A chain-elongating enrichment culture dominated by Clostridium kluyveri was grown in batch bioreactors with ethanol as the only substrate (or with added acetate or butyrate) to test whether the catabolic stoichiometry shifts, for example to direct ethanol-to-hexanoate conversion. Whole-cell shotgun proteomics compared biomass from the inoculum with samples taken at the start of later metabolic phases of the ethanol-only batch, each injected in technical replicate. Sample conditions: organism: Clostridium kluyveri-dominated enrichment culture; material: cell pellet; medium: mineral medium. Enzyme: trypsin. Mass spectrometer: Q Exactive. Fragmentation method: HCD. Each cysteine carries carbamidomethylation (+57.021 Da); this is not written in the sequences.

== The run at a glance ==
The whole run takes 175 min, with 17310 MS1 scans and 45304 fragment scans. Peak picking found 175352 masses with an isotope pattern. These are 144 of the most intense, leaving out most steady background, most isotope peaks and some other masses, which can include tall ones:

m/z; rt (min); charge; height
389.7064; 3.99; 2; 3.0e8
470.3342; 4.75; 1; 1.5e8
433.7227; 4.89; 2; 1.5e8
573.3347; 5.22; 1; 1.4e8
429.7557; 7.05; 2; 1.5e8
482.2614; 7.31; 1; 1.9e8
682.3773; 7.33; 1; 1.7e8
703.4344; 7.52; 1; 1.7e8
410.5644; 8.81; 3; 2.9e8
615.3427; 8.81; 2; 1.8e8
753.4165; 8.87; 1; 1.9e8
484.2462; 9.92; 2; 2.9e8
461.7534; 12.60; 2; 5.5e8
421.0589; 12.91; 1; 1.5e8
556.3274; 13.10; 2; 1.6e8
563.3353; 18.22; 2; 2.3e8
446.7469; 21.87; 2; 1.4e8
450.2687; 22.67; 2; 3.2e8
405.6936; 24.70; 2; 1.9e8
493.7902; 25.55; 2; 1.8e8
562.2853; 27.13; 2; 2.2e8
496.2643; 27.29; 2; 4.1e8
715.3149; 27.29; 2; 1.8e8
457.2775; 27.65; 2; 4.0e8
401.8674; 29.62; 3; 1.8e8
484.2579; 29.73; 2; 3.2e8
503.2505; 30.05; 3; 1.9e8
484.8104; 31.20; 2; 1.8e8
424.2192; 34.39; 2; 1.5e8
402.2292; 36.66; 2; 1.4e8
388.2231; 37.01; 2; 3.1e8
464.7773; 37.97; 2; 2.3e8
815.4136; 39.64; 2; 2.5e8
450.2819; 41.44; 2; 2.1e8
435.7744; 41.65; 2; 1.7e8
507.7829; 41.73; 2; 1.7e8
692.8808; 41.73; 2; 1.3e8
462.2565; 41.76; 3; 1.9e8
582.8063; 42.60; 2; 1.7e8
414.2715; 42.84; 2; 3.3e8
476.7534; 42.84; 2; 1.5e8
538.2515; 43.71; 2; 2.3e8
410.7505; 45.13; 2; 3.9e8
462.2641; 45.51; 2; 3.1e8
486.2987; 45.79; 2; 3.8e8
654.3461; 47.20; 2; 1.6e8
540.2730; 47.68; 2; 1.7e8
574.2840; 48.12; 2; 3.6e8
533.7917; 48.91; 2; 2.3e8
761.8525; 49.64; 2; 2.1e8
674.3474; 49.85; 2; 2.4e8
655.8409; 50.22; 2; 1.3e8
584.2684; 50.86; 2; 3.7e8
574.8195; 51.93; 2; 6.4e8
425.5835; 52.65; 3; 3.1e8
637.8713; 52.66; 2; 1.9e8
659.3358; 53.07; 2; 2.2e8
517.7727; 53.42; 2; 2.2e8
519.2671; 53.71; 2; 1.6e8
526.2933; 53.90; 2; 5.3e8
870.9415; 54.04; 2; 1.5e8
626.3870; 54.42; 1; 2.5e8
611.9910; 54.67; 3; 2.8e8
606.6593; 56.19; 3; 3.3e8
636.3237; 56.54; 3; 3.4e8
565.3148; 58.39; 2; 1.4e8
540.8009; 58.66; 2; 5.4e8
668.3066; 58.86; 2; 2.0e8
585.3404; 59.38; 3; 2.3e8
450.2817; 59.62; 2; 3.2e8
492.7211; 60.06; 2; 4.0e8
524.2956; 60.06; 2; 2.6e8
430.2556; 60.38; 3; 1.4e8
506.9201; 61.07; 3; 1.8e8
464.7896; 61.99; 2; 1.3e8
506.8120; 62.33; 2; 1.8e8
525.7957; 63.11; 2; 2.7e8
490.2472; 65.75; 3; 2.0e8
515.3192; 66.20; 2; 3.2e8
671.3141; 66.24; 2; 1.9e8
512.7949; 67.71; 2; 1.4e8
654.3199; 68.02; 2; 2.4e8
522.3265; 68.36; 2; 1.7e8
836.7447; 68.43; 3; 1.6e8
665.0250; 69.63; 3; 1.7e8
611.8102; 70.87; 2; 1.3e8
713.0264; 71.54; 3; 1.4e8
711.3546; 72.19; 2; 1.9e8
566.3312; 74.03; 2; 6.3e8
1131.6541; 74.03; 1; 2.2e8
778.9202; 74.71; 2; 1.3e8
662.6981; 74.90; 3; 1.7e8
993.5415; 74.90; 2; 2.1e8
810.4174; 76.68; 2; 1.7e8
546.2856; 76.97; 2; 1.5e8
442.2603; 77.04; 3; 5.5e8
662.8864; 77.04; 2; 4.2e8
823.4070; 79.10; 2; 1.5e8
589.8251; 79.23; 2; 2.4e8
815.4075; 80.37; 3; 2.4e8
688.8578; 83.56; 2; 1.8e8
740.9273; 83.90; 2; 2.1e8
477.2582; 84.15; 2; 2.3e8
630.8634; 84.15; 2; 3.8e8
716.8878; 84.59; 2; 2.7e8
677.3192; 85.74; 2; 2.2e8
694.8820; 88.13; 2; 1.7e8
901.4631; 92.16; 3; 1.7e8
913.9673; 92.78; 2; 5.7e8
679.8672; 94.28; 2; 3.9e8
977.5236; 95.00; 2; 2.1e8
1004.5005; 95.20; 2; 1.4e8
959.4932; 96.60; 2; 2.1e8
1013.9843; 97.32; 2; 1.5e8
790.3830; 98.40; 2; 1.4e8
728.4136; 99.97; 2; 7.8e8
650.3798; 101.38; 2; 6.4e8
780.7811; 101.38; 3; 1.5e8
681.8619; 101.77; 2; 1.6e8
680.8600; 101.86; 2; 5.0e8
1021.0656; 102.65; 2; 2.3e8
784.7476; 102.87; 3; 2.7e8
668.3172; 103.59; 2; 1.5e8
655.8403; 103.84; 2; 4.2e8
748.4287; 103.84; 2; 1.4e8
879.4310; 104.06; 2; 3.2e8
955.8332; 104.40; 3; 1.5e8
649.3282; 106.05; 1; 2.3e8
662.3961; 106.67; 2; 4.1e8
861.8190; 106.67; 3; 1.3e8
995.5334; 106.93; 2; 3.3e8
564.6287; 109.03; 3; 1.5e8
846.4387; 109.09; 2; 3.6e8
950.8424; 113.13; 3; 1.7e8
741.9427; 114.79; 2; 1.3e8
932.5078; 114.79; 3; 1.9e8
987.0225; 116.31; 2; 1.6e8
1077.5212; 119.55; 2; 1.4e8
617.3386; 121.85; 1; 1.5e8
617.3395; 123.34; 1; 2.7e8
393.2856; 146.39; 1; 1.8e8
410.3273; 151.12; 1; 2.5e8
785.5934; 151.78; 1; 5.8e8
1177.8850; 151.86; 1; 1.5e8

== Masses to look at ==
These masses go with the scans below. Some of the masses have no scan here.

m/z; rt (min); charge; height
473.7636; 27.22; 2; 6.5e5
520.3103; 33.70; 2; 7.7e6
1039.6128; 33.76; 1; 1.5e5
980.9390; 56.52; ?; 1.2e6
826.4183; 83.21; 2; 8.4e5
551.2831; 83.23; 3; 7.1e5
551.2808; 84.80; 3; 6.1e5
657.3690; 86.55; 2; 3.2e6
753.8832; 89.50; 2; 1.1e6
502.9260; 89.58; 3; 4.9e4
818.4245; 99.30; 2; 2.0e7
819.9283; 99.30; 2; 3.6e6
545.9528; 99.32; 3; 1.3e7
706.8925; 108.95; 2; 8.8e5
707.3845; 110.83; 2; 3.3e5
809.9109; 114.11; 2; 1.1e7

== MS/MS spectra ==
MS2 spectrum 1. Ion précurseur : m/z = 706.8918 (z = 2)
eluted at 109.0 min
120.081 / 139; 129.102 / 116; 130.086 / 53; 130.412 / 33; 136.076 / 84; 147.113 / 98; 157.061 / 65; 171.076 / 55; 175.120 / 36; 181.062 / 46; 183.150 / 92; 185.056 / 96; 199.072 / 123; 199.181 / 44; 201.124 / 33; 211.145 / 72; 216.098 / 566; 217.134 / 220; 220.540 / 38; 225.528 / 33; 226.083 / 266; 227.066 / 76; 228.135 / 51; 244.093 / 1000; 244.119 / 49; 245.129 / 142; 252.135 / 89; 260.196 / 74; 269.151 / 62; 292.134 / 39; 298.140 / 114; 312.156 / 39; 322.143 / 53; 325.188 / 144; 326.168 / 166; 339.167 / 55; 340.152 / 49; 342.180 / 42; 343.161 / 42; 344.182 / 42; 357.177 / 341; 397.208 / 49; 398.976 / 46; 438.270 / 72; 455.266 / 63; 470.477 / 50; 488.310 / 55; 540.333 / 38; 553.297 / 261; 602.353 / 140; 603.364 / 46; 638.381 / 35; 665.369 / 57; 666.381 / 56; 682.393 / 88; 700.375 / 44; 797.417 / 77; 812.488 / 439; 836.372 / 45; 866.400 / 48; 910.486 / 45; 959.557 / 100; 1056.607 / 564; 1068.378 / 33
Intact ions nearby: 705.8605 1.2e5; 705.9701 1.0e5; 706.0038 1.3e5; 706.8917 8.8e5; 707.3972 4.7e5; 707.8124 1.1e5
Marked peaks: {"imm(F)": 120.081, "y1-H2O": 129.102, "y1-NH3": 130.086, "y1": 147.113, "internal-IP-CO": 183.150, "internal-IP": 211.145, "a2": 216.098, "internal-PF-CO": 217.134, "b2-H2O": 226.083, "b2-NH3": 227.066, "internal-IN": 228.135, "b2": 244.093, "internal-PF": 245.129, "y2": 260.196, "internal-PIN": 325.188, "b3-H2O": 339.167, "b3-NH3": 340.152, "internal-PFP": 342.180, "internal-NLD": 343.161, "b3": 357.177, "internal-PINL": 438.270, "internal-IPFP": 455.266, "y4": 488.310, "internal-PINLD": 553.297, "y5": 602.353, "internal-PINLDI": 666.381, "internal-PFPINL": 682.393, "y7": 812.488, "y8": 959.557, "y9": 1056.607}
Candidate sequences: {"NEIPFPINLDIK": 0.99}

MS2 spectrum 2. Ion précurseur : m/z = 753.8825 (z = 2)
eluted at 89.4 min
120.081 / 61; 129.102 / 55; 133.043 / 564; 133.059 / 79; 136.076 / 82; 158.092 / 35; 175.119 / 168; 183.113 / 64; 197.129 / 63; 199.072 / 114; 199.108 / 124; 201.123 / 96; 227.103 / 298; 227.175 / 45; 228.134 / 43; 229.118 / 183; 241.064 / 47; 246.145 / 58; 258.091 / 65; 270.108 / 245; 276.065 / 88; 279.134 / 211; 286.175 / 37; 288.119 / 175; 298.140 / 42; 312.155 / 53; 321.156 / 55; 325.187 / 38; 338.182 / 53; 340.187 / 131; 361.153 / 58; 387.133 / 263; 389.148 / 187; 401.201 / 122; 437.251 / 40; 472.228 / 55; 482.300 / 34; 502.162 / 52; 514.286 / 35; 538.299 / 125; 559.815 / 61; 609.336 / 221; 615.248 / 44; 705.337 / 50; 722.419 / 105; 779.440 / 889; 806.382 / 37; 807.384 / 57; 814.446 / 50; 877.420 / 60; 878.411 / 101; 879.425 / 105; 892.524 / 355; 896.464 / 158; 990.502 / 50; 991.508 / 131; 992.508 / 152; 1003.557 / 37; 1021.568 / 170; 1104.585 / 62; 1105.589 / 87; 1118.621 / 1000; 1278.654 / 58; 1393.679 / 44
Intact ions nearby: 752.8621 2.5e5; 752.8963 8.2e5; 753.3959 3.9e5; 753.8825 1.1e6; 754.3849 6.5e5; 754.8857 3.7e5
Marked peaks: {"imm(C(cam))": 133.043, "imm(Y)": 136.076, "y1-NH3": 158.092, "y1": 175.119, "internal-PE-CO": 199.108, "a2": 201.123, "internal-PE": 227.103, "b2": 229.118, "internal-CP": 258.091, "internal-DC": 276.065, "internal-LAT": 286.175, "y2-NH3": 321.156, "y2": 338.182, "internal-PEI": 340.187, "a3": 361.153, "internal-CPE": 387.133, "b3": 389.148, "y3": 437.251, "internal-DCPE": 502.162, "y4": 538.299, "y10^2": 559.815, "y5": 609.336, "b5": 615.248, "y6": 722.419, "y7": 779.440, "y8": 892.524, "y9-H2O": 1003.557, "y9": 1021.568, "y10": 1118.621, "y11": 1278.654, "y12": 1393.679}
Candidate sequences: {"IDCPEIGLATVYR": 0.99}

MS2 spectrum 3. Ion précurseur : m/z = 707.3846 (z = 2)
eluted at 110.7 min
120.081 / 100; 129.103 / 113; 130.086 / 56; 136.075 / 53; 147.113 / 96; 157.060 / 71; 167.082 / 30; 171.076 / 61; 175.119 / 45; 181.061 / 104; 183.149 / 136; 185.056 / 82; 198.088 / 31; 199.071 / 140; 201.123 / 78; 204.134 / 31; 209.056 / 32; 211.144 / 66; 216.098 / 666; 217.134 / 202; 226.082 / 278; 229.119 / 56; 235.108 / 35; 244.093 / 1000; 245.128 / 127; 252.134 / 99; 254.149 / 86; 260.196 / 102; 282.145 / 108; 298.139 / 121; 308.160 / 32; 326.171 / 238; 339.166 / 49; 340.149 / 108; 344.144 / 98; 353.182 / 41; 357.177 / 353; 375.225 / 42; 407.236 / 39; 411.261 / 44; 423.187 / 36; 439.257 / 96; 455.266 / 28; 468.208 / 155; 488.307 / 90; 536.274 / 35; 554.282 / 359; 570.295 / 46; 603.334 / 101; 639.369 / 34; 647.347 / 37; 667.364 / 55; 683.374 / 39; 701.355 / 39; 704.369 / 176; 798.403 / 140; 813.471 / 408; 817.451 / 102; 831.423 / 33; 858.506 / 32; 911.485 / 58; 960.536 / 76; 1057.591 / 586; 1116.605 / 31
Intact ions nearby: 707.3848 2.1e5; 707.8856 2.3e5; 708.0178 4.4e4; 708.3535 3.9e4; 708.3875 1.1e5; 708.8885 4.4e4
Relative to scan 1, this peptide measures about 0.99 Da heavier. The peaks in common include scan 1's b2, b3, y1, y2 and y4. Moved by the same mass: that scan's y5 to 603.334, y7 to 813.471, y8 to 960.536, y9 to 1057.591.
Marked peaks: {"imm(F)": 120.081, "y1-H2O": 129.103, "y1-NH3": 130.086, "y1": 147.113, "internal-IP-CO": 183.149, "internal-IN(deam)-CO": 201.123, "internal-IP": 211.144, "a2": 216.098, "internal-PF-CO": 217.134, "b2-H2O": 226.082, "internal-IN(deam)": 229.119, "b2": 244.093, "internal-PF": 245.128, "y2": 260.196, "internal-PIN(deam)": 326.171, "b3-H2O": 339.166, "b3-NH3": 340.149, "internal-N(deam)LD": 344.144, "b3": 357.177, "y3": 375.225, "y7^2": 407.236, "internal-PIN(deam)L": 439.257, "internal-IPFP": 455.266, "y4": 488.307, "internal-PIN(deam)LD": 554.282, "internal-PFPIN(deam)": 570.295, "y5": 603.334, "internal-PIN(deam)LDI": 667.364, "internal-PFPIN(deam)L": 683.374, "y7": 813.471, "y8": 960.536, "y9": 1057.591}
Candidate sequences: {"NEIPFPIN(deam)LDIK": 0.99}

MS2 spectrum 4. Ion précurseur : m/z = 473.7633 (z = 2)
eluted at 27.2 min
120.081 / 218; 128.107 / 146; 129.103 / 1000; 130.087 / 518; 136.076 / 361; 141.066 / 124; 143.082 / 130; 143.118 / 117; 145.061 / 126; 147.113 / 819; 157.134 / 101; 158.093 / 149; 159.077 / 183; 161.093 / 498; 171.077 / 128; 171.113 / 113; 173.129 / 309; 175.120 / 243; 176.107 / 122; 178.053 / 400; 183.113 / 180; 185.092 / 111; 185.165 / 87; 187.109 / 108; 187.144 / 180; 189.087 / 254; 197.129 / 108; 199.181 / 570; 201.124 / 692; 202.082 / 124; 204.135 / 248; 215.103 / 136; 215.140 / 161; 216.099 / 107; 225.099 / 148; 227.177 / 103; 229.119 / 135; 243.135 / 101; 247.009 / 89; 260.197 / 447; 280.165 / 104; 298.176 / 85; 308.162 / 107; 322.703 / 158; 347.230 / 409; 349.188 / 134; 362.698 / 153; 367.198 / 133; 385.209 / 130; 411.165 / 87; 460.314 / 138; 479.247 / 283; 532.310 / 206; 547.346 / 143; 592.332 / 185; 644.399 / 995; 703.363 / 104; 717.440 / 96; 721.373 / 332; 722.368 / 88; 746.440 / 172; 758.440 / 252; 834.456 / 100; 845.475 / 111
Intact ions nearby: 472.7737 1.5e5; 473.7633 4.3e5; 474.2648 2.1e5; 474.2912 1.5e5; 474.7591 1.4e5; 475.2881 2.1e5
Marked peaks: {"y1-H2O": 129.103, "y1-NH3": 130.087, "y1": 147.113, "a2": 161.093, "b2-H2O": 171.077, "b2": 189.087, "y2": 260.197, "internal-PSI-H2O": 280.165, "internal-PSI": 298.176, "y6^2": 322.703, "y3": 347.230, "internal-PSIS": 385.209, "y4": 460.314, "y5": 547.346, "y6": 644.399, "y7": 758.440, "y8": 845.475}
Candidate sequences: {"TSNPSISLK": 0.99}

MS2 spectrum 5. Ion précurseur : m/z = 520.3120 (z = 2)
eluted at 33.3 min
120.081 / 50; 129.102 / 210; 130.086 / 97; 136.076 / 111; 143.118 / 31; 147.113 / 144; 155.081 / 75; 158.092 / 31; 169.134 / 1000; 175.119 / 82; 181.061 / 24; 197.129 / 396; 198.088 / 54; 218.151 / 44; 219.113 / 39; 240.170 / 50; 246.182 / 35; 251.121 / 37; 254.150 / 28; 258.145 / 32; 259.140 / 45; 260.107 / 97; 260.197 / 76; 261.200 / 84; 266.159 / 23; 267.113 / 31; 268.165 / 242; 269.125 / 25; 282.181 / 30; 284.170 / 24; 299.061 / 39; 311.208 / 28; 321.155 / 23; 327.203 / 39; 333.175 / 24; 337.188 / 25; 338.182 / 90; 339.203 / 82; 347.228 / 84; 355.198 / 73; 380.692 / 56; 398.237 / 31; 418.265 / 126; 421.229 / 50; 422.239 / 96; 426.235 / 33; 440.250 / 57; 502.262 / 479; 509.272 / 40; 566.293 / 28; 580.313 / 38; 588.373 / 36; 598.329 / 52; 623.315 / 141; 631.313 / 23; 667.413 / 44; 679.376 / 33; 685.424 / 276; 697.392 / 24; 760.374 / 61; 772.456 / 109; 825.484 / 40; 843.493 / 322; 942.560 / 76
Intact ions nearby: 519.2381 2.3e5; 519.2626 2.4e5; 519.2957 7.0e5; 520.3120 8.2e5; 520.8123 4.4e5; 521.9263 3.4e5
Marked peaks: {"y1-H2O": 129.102, "y1-NH3": 130.086, "y1": 147.113, "internal-PG": 155.081, "a2": 169.134, "b2": 197.129, "a3": 240.170, "y2": 246.182, "internal-VAS": 258.145, "b3": 268.165, "a4": 327.203, "b4-H2O": 337.188, "internal-PGIA": 339.203, "y3": 347.228, "b4": 355.198, "y4": 418.265, "internal-PGIAT": 440.250, "b6": 509.272, "y6": 588.373, "y7-H2O": 667.413, "y7": 685.424, "y8": 772.456, "y9-H2O": 825.484, "y9": 843.493, "y10": 942.560}
Candidate sequences: {"PVASPGIATVK": 0.99}

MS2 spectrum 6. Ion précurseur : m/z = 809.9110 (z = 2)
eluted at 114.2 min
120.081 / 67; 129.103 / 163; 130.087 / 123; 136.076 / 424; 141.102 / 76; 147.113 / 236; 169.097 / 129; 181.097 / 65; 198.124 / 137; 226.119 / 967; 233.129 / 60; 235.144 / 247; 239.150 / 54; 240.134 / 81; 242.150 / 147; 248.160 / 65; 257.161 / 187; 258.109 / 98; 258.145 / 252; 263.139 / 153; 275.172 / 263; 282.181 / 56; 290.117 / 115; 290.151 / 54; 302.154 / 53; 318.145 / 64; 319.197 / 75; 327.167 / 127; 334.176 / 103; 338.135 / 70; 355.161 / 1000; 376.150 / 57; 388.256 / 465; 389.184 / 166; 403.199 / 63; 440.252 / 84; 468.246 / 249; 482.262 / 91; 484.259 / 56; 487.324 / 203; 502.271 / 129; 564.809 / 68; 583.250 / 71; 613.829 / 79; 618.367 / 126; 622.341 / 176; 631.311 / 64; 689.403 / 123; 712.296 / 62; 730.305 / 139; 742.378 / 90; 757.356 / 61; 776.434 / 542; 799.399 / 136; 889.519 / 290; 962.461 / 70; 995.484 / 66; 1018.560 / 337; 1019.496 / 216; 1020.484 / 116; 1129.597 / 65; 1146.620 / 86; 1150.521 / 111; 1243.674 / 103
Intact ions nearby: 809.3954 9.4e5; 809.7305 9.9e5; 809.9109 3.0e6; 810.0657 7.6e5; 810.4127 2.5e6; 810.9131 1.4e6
Marked peaks: {"y1-H2O": 129.103, "y1-NH3": 130.087, "imm(Y)": 136.076, "y1": 147.113, "internal-PQ-CO": 198.124, "internal-PQ": 226.119, "internal-LQ": 242.150, "y2-H2O": 257.161, "internal-QE": 258.109, "y2-NH3": 258.145, "y2": 275.172, "internal-SAM": 290.117, "internal-AMV": 302.154, "internal-TPQ": 327.167, "internal-PQE": 355.161, "b3": 376.150, "y3": 388.256, "internal-SAMV": 389.184, "internal-ISAM": 403.199, "internal-PQEI": 468.246, "y4": 487.324, "y10-H2O^2": 564.809, "b5-H2O": 583.250, "y11-NH3^2": 613.829, "y5": 618.367, "y11^2": 622.341, "y6": 689.403, "b6-H2O": 712.296, "b6": 730.305, "y7": 776.434, "y8": 889.519, "y9": 1018.560, "y10-NH3": 1129.597, "y10": 1146.620, "y11": 1243.674}
Candidate sequences: {"(pyro)-QYTPQEISAMVLQK": 0.99}

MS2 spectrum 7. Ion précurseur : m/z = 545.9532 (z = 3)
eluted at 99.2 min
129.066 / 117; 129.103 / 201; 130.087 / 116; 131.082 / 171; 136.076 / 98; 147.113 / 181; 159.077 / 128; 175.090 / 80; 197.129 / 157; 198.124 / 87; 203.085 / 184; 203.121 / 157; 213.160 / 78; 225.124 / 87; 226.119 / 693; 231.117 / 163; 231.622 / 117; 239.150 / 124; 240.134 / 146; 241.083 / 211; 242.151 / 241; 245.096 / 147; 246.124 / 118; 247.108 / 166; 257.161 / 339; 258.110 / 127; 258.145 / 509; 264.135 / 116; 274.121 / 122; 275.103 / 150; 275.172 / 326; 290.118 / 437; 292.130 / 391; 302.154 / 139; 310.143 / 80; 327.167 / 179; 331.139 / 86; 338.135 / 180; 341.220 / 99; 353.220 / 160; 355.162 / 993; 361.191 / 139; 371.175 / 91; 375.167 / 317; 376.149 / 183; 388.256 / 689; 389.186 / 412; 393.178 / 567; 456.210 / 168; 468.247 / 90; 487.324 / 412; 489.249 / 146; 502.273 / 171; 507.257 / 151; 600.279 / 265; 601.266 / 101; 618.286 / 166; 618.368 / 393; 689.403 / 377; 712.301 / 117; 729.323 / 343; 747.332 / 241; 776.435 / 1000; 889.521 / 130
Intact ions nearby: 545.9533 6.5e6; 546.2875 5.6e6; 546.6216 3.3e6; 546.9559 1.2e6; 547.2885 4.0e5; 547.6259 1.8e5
Relative to scan 6, this peptide measures about 17.03 Da heavier. Shared peaks include scan 6's y1, y2, y3, y4, y5, y6, y7 and y8. Shifted by that mass: scan 6's b3 to 393.178, b6 to 747.332.
Marked peaks: {"y1-H2O": 129.103, "y1-NH3": 130.087, "internal-SA-CO": 131.082, "imm(Y)": 136.076, "y1": 147.113, "internal-SA": 159.077, "internal-AM-CO": 175.090, "internal-PQ-CO": 198.124, "internal-AM": 203.085, "internal-MV-CO": 203.121, "internal-VL": 213.160, "internal-PQ": 226.119, "internal-MV": 231.117, "internal-LQ": 242.151, "y2-H2O": 257.161, "internal-QE": 258.110, "y2-NH3": 258.145, "a2": 264.135, "b2-H2O": 274.121, "b2-NH3": 275.103, "y2": 275.172, "internal-SAM": 290.118, "b2": 292.130, "internal-AMV": 302.154, "internal-TPQ": 327.167, "internal-VLQ": 341.220, "internal-PQE": 355.162, "b3-H2O": 375.167, "b3-NH3": 376.149, "y3": 388.256, "internal-SAMV": 389.186, "b3": 393.178, "internal-TPQE": 456.210, "internal-PQEI": 468.247, "y4": 487.324, "b5-H2O": 600.279, "b5-NH3": 601.266, "b5": 618.286, "y5": 618.368, "y6": 689.403, "b6-H2O": 729.323, "b6": 747.332, "y7": 776.435, "y8": 889.521}
Candidate sequences: {"QYTPQEISAMVLQK": 0.99}

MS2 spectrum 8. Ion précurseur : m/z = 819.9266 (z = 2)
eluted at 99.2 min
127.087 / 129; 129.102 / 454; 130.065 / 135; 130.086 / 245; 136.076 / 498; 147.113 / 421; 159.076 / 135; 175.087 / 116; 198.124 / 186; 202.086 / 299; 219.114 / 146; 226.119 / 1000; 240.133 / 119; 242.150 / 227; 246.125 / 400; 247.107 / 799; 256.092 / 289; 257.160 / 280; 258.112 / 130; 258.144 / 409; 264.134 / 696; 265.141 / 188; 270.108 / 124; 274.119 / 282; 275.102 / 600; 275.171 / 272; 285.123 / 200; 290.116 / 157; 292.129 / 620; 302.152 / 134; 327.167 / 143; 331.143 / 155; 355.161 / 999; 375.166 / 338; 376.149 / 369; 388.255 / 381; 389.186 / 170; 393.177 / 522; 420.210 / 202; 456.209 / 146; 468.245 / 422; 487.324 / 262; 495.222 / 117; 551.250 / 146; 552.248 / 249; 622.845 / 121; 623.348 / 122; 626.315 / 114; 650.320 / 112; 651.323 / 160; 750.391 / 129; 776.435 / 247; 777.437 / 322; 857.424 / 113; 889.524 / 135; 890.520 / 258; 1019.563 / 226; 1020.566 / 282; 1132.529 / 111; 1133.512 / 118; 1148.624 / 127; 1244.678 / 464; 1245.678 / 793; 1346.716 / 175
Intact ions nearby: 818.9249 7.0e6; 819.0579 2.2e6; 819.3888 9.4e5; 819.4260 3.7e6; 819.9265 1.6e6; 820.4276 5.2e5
Marked peaks: {"y1-H2O": 129.102, "y1-NH3": 130.086, "imm(Y)": 136.076, "y1": 147.113, "y2-H2O": 257.160, "y2-NH3": 258.144, "a2": 264.134, "b2-H2O": 274.119, "b2-NH3": 275.102, "y2": 275.171, "internal-SAM": 290.116, "b2": 292.129, "internal-AMV": 302.152, "internal-TPQ": 327.167, "internal-PQE": 355.161, "b3-H2O": 375.166, "b3-NH3": 376.149, "y3": 388.255, "internal-SAMV": 389.186, "b3": 393.177, "internal-TPQE": 456.209, "internal-PQEI": 468.245, "y4": 487.324, "internal-PQEISA": 626.315, "y7": 776.435, "y7 iso1": 777.437, "y8": 889.524, "y8 iso1": 890.520}
Candidate sequences: {"QYTPQEISAMVLQK with an M+3 precursor": 0.98}

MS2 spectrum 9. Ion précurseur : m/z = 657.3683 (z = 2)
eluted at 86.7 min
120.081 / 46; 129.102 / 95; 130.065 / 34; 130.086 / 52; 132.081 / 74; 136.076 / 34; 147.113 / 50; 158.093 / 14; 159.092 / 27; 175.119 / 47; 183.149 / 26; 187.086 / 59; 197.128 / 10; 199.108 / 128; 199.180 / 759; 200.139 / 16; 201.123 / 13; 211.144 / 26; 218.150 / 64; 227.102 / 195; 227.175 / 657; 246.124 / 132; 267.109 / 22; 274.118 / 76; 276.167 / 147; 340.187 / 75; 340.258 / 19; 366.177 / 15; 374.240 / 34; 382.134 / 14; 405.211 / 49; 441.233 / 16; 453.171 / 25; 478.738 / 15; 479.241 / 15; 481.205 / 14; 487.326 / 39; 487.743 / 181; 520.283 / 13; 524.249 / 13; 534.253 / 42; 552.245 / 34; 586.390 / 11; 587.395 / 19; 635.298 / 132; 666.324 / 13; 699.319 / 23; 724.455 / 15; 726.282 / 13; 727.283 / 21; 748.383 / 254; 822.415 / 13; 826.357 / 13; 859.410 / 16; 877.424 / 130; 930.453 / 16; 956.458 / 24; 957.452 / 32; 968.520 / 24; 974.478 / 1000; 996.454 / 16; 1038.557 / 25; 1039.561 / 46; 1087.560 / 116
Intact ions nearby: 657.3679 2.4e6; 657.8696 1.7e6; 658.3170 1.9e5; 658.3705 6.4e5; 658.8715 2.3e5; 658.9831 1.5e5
Marked peaks: {"y1-NH3": 158.093, "y1": 175.119, "internal-IP-CO": 183.149, "internal-PE-CO": 199.108, "a2": 199.180, "internal-IP": 211.144, "internal-PE": 227.102, "b2": 227.175, "y2": 276.167, "internal-IPE": 340.187, "b3": 340.258, "y3": 405.211, "internal-PELT": 441.233, "y8-H2O^2": 478.738, "y8-H2O^2 iso1": 479.241, "y8^2": 487.743, "y4": 534.253, "y5": 635.298, "internal-PELTEE": 699.319, "y6": 748.383, "y7-H2O": 859.410, "y7": 877.424, "y8-NH3": 957.452, "y8": 974.478, "y9": 1087.560}
Candidate sequences: {"LIIPELTEETR": 0.99}

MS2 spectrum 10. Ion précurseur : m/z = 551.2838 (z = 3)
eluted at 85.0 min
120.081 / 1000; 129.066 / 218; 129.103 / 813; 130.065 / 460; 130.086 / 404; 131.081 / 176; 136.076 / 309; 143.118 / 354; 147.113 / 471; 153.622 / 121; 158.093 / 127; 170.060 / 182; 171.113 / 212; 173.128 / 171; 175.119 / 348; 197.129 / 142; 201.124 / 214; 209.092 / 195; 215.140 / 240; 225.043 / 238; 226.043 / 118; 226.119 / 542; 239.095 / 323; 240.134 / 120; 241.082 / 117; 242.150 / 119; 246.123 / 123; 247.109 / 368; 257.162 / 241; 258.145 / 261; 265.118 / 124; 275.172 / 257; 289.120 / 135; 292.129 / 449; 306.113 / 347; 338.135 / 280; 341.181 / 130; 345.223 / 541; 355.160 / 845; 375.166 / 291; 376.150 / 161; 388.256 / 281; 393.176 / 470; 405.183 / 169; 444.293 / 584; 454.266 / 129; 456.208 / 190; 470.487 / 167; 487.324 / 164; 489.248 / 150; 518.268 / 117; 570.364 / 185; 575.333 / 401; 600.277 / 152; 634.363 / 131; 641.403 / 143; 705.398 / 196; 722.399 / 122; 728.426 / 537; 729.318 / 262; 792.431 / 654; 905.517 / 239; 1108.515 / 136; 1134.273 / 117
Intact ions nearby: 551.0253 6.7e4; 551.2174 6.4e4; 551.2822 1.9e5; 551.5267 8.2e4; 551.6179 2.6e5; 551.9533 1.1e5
Compared with scan 7, the neutral mass is about 15.99 Da heavier. The peaks in common include that scan's b2, b3, y1, y2, y3 and y4. Shifted by that mass: that scan's y5 to 634.363, y6 to 705.398, y7 to 792.431, y8 to 905.517.
Marked peaks: {"y1-H2O": 129.103, "y1-NH3": 130.086, "imm(Y)": 136.076, "y1": 147.113, "y2-H2O": 257.162, "y2-NH3": 258.145, "y2": 275.172, "b2": 292.129, "internal-SAM(ox)": 306.113, "internal-PQE": 355.160, "b3-H2O": 375.166, "b3-NH3": 376.150, "y3": 388.256, "b3": 393.176, "internal-SAM(ox)V": 405.183, "internal-TPQE": 456.208, "y4": 487.324, "y5-CH4SO": 570.364, "b5-H2O": 600.277, "y5": 634.363, "y6-CH4SO": 641.403, "y6": 705.398, "y7-CH4SO": 728.426, "b6-H2O": 729.318, "y7": 792.431, "y8": 905.517}
Candidate sequences: {"QYTPQEISAM(ox)VLQK": 0.99}

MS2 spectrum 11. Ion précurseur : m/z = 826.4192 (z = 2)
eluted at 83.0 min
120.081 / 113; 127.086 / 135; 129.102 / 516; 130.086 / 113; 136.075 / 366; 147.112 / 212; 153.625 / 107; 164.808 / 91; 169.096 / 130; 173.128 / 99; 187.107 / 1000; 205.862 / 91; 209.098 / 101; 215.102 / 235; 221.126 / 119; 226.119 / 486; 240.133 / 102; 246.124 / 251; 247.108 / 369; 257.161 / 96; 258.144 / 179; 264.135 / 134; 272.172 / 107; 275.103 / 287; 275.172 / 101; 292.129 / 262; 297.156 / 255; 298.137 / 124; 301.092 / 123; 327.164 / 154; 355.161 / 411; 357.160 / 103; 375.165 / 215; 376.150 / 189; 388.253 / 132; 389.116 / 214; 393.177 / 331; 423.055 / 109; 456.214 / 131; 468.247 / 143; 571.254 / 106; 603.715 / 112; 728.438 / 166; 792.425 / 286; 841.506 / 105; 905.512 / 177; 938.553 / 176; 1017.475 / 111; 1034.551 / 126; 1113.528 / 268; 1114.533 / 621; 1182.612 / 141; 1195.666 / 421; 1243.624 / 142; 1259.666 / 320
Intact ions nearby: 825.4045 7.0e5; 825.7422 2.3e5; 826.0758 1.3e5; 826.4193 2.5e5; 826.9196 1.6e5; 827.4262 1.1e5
Same neutral mass as scan 10, in a different charge state, but 2 min earlier. Recurring here: that scan's b2, b3, y1, y2, y3, y7 and y8.
Marked peaks: {"y1-H2O": 129.102, "y1-NH3": 130.086, "imm(Y)": 136.075, "y1": 147.112, "y2-H2O": 257.161, "y2-NH3": 258.144, "a2": 264.135, "b2-NH3": 275.103, "y2": 275.172, "b2": 292.129, "internal-TPQ": 327.164, "internal-PQE": 355.161, "b3-H2O": 375.165, "b3-NH3": 376.150, "y3": 388.253, "b3": 393.177, "internal-PQEI": 468.247, "y7": 792.425, "y8": 905.512, "y9": 1034.551, "y11-CH4SO": 1195.666, "y11": 1259.666}
Candidate sequences: {"QYTPQEISAM(ox)VLQK": 0.99}

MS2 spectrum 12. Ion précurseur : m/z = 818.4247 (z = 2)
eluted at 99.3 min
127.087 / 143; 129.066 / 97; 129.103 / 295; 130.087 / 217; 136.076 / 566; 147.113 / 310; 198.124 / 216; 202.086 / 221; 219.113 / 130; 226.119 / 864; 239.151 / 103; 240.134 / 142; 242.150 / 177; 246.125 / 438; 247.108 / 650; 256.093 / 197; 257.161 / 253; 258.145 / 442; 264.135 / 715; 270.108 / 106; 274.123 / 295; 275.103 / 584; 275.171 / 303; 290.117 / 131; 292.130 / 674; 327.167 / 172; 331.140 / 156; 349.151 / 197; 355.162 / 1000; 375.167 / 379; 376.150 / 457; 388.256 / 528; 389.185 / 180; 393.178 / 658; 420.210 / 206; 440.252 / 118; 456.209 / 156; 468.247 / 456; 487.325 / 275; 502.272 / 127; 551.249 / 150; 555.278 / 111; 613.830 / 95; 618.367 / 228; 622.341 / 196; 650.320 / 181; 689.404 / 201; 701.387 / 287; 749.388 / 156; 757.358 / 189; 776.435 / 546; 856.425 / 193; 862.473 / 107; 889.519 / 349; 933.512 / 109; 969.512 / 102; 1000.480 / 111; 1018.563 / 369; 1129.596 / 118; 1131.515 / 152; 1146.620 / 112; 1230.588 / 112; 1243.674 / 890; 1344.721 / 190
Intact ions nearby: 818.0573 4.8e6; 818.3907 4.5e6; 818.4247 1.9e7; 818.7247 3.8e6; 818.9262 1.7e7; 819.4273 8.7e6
Same neutral mass as scan 7, in a different charge state and at about the same time. The peaks in common include scan 7's y1, y2, y3, y4, y5, y6, y7 and y8.
Marked peaks: {"y1-H2O": 129.103, "y1-NH3": 130.087, "imm(Y)": 136.076, "y1": 147.113, "internal-PQ-CO": 198.124, "internal-PQ": 226.119, "internal-LQ": 242.150, "y2-H2O": 257.161, "y2-NH3": 258.145, "a2": 264.135, "b2-NH3": 275.103, "y2": 275.171, "internal-SAM": 290.117, "b2": 292.130, "internal-TPQ": 327.167, "internal-PQE": 355.162, "b3-H2O": 375.167, "b3-NH3": 376.150, "y3": 388.256, "internal-SAMV": 389.185, "b3": 393.178, "internal-TPQE": 456.209, "internal-PQEI": 468.247, "y4": 487.325, "internal-PQEIS": 555.278, "y11-NH3^2": 613.830, "y5": 618.367, "y11^2": 622.341, "y6": 689.404, "y7": 776.435, "y8": 889.519, "b9-H2O": 1000.480, "y9": 1018.563, "y10-NH3": 1129.596, "b10-H2O": 1131.515, "y10": 1146.620, "b11-H2O": 1230.588, "y11": 1243.674, "y12": 1344.721}
Candidate sequences: {"QYTPQEISAMVLQK": 0.99}

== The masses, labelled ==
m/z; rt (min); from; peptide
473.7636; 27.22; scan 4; TSNPSISLK
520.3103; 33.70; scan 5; PVASPGIATVK
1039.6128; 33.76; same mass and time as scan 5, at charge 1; PVASPGIATVK
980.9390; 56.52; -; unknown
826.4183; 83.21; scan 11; QYTPQEISAM(ox)VLQK
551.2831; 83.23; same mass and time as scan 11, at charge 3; QYTPQEISAM(ox)VLQK
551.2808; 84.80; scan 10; QYTPQEISAM(ox)VLQK
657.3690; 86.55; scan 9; LIIPELTEETR
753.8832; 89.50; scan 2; IDCPEIGLATVYR
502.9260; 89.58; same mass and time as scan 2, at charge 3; IDCPEIGLATVYR
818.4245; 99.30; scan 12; QYTPQEISAMVLQK
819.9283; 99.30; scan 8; QYTPQEISAMVLQK with an M+3 precursor
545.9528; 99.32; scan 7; QYTPQEISAMVLQK
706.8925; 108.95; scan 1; NEIPFPINLDIK
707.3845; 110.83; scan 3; NEIPFPIN(deam)LDIK
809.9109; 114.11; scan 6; (pyro)-QYTPQEISAMVLQK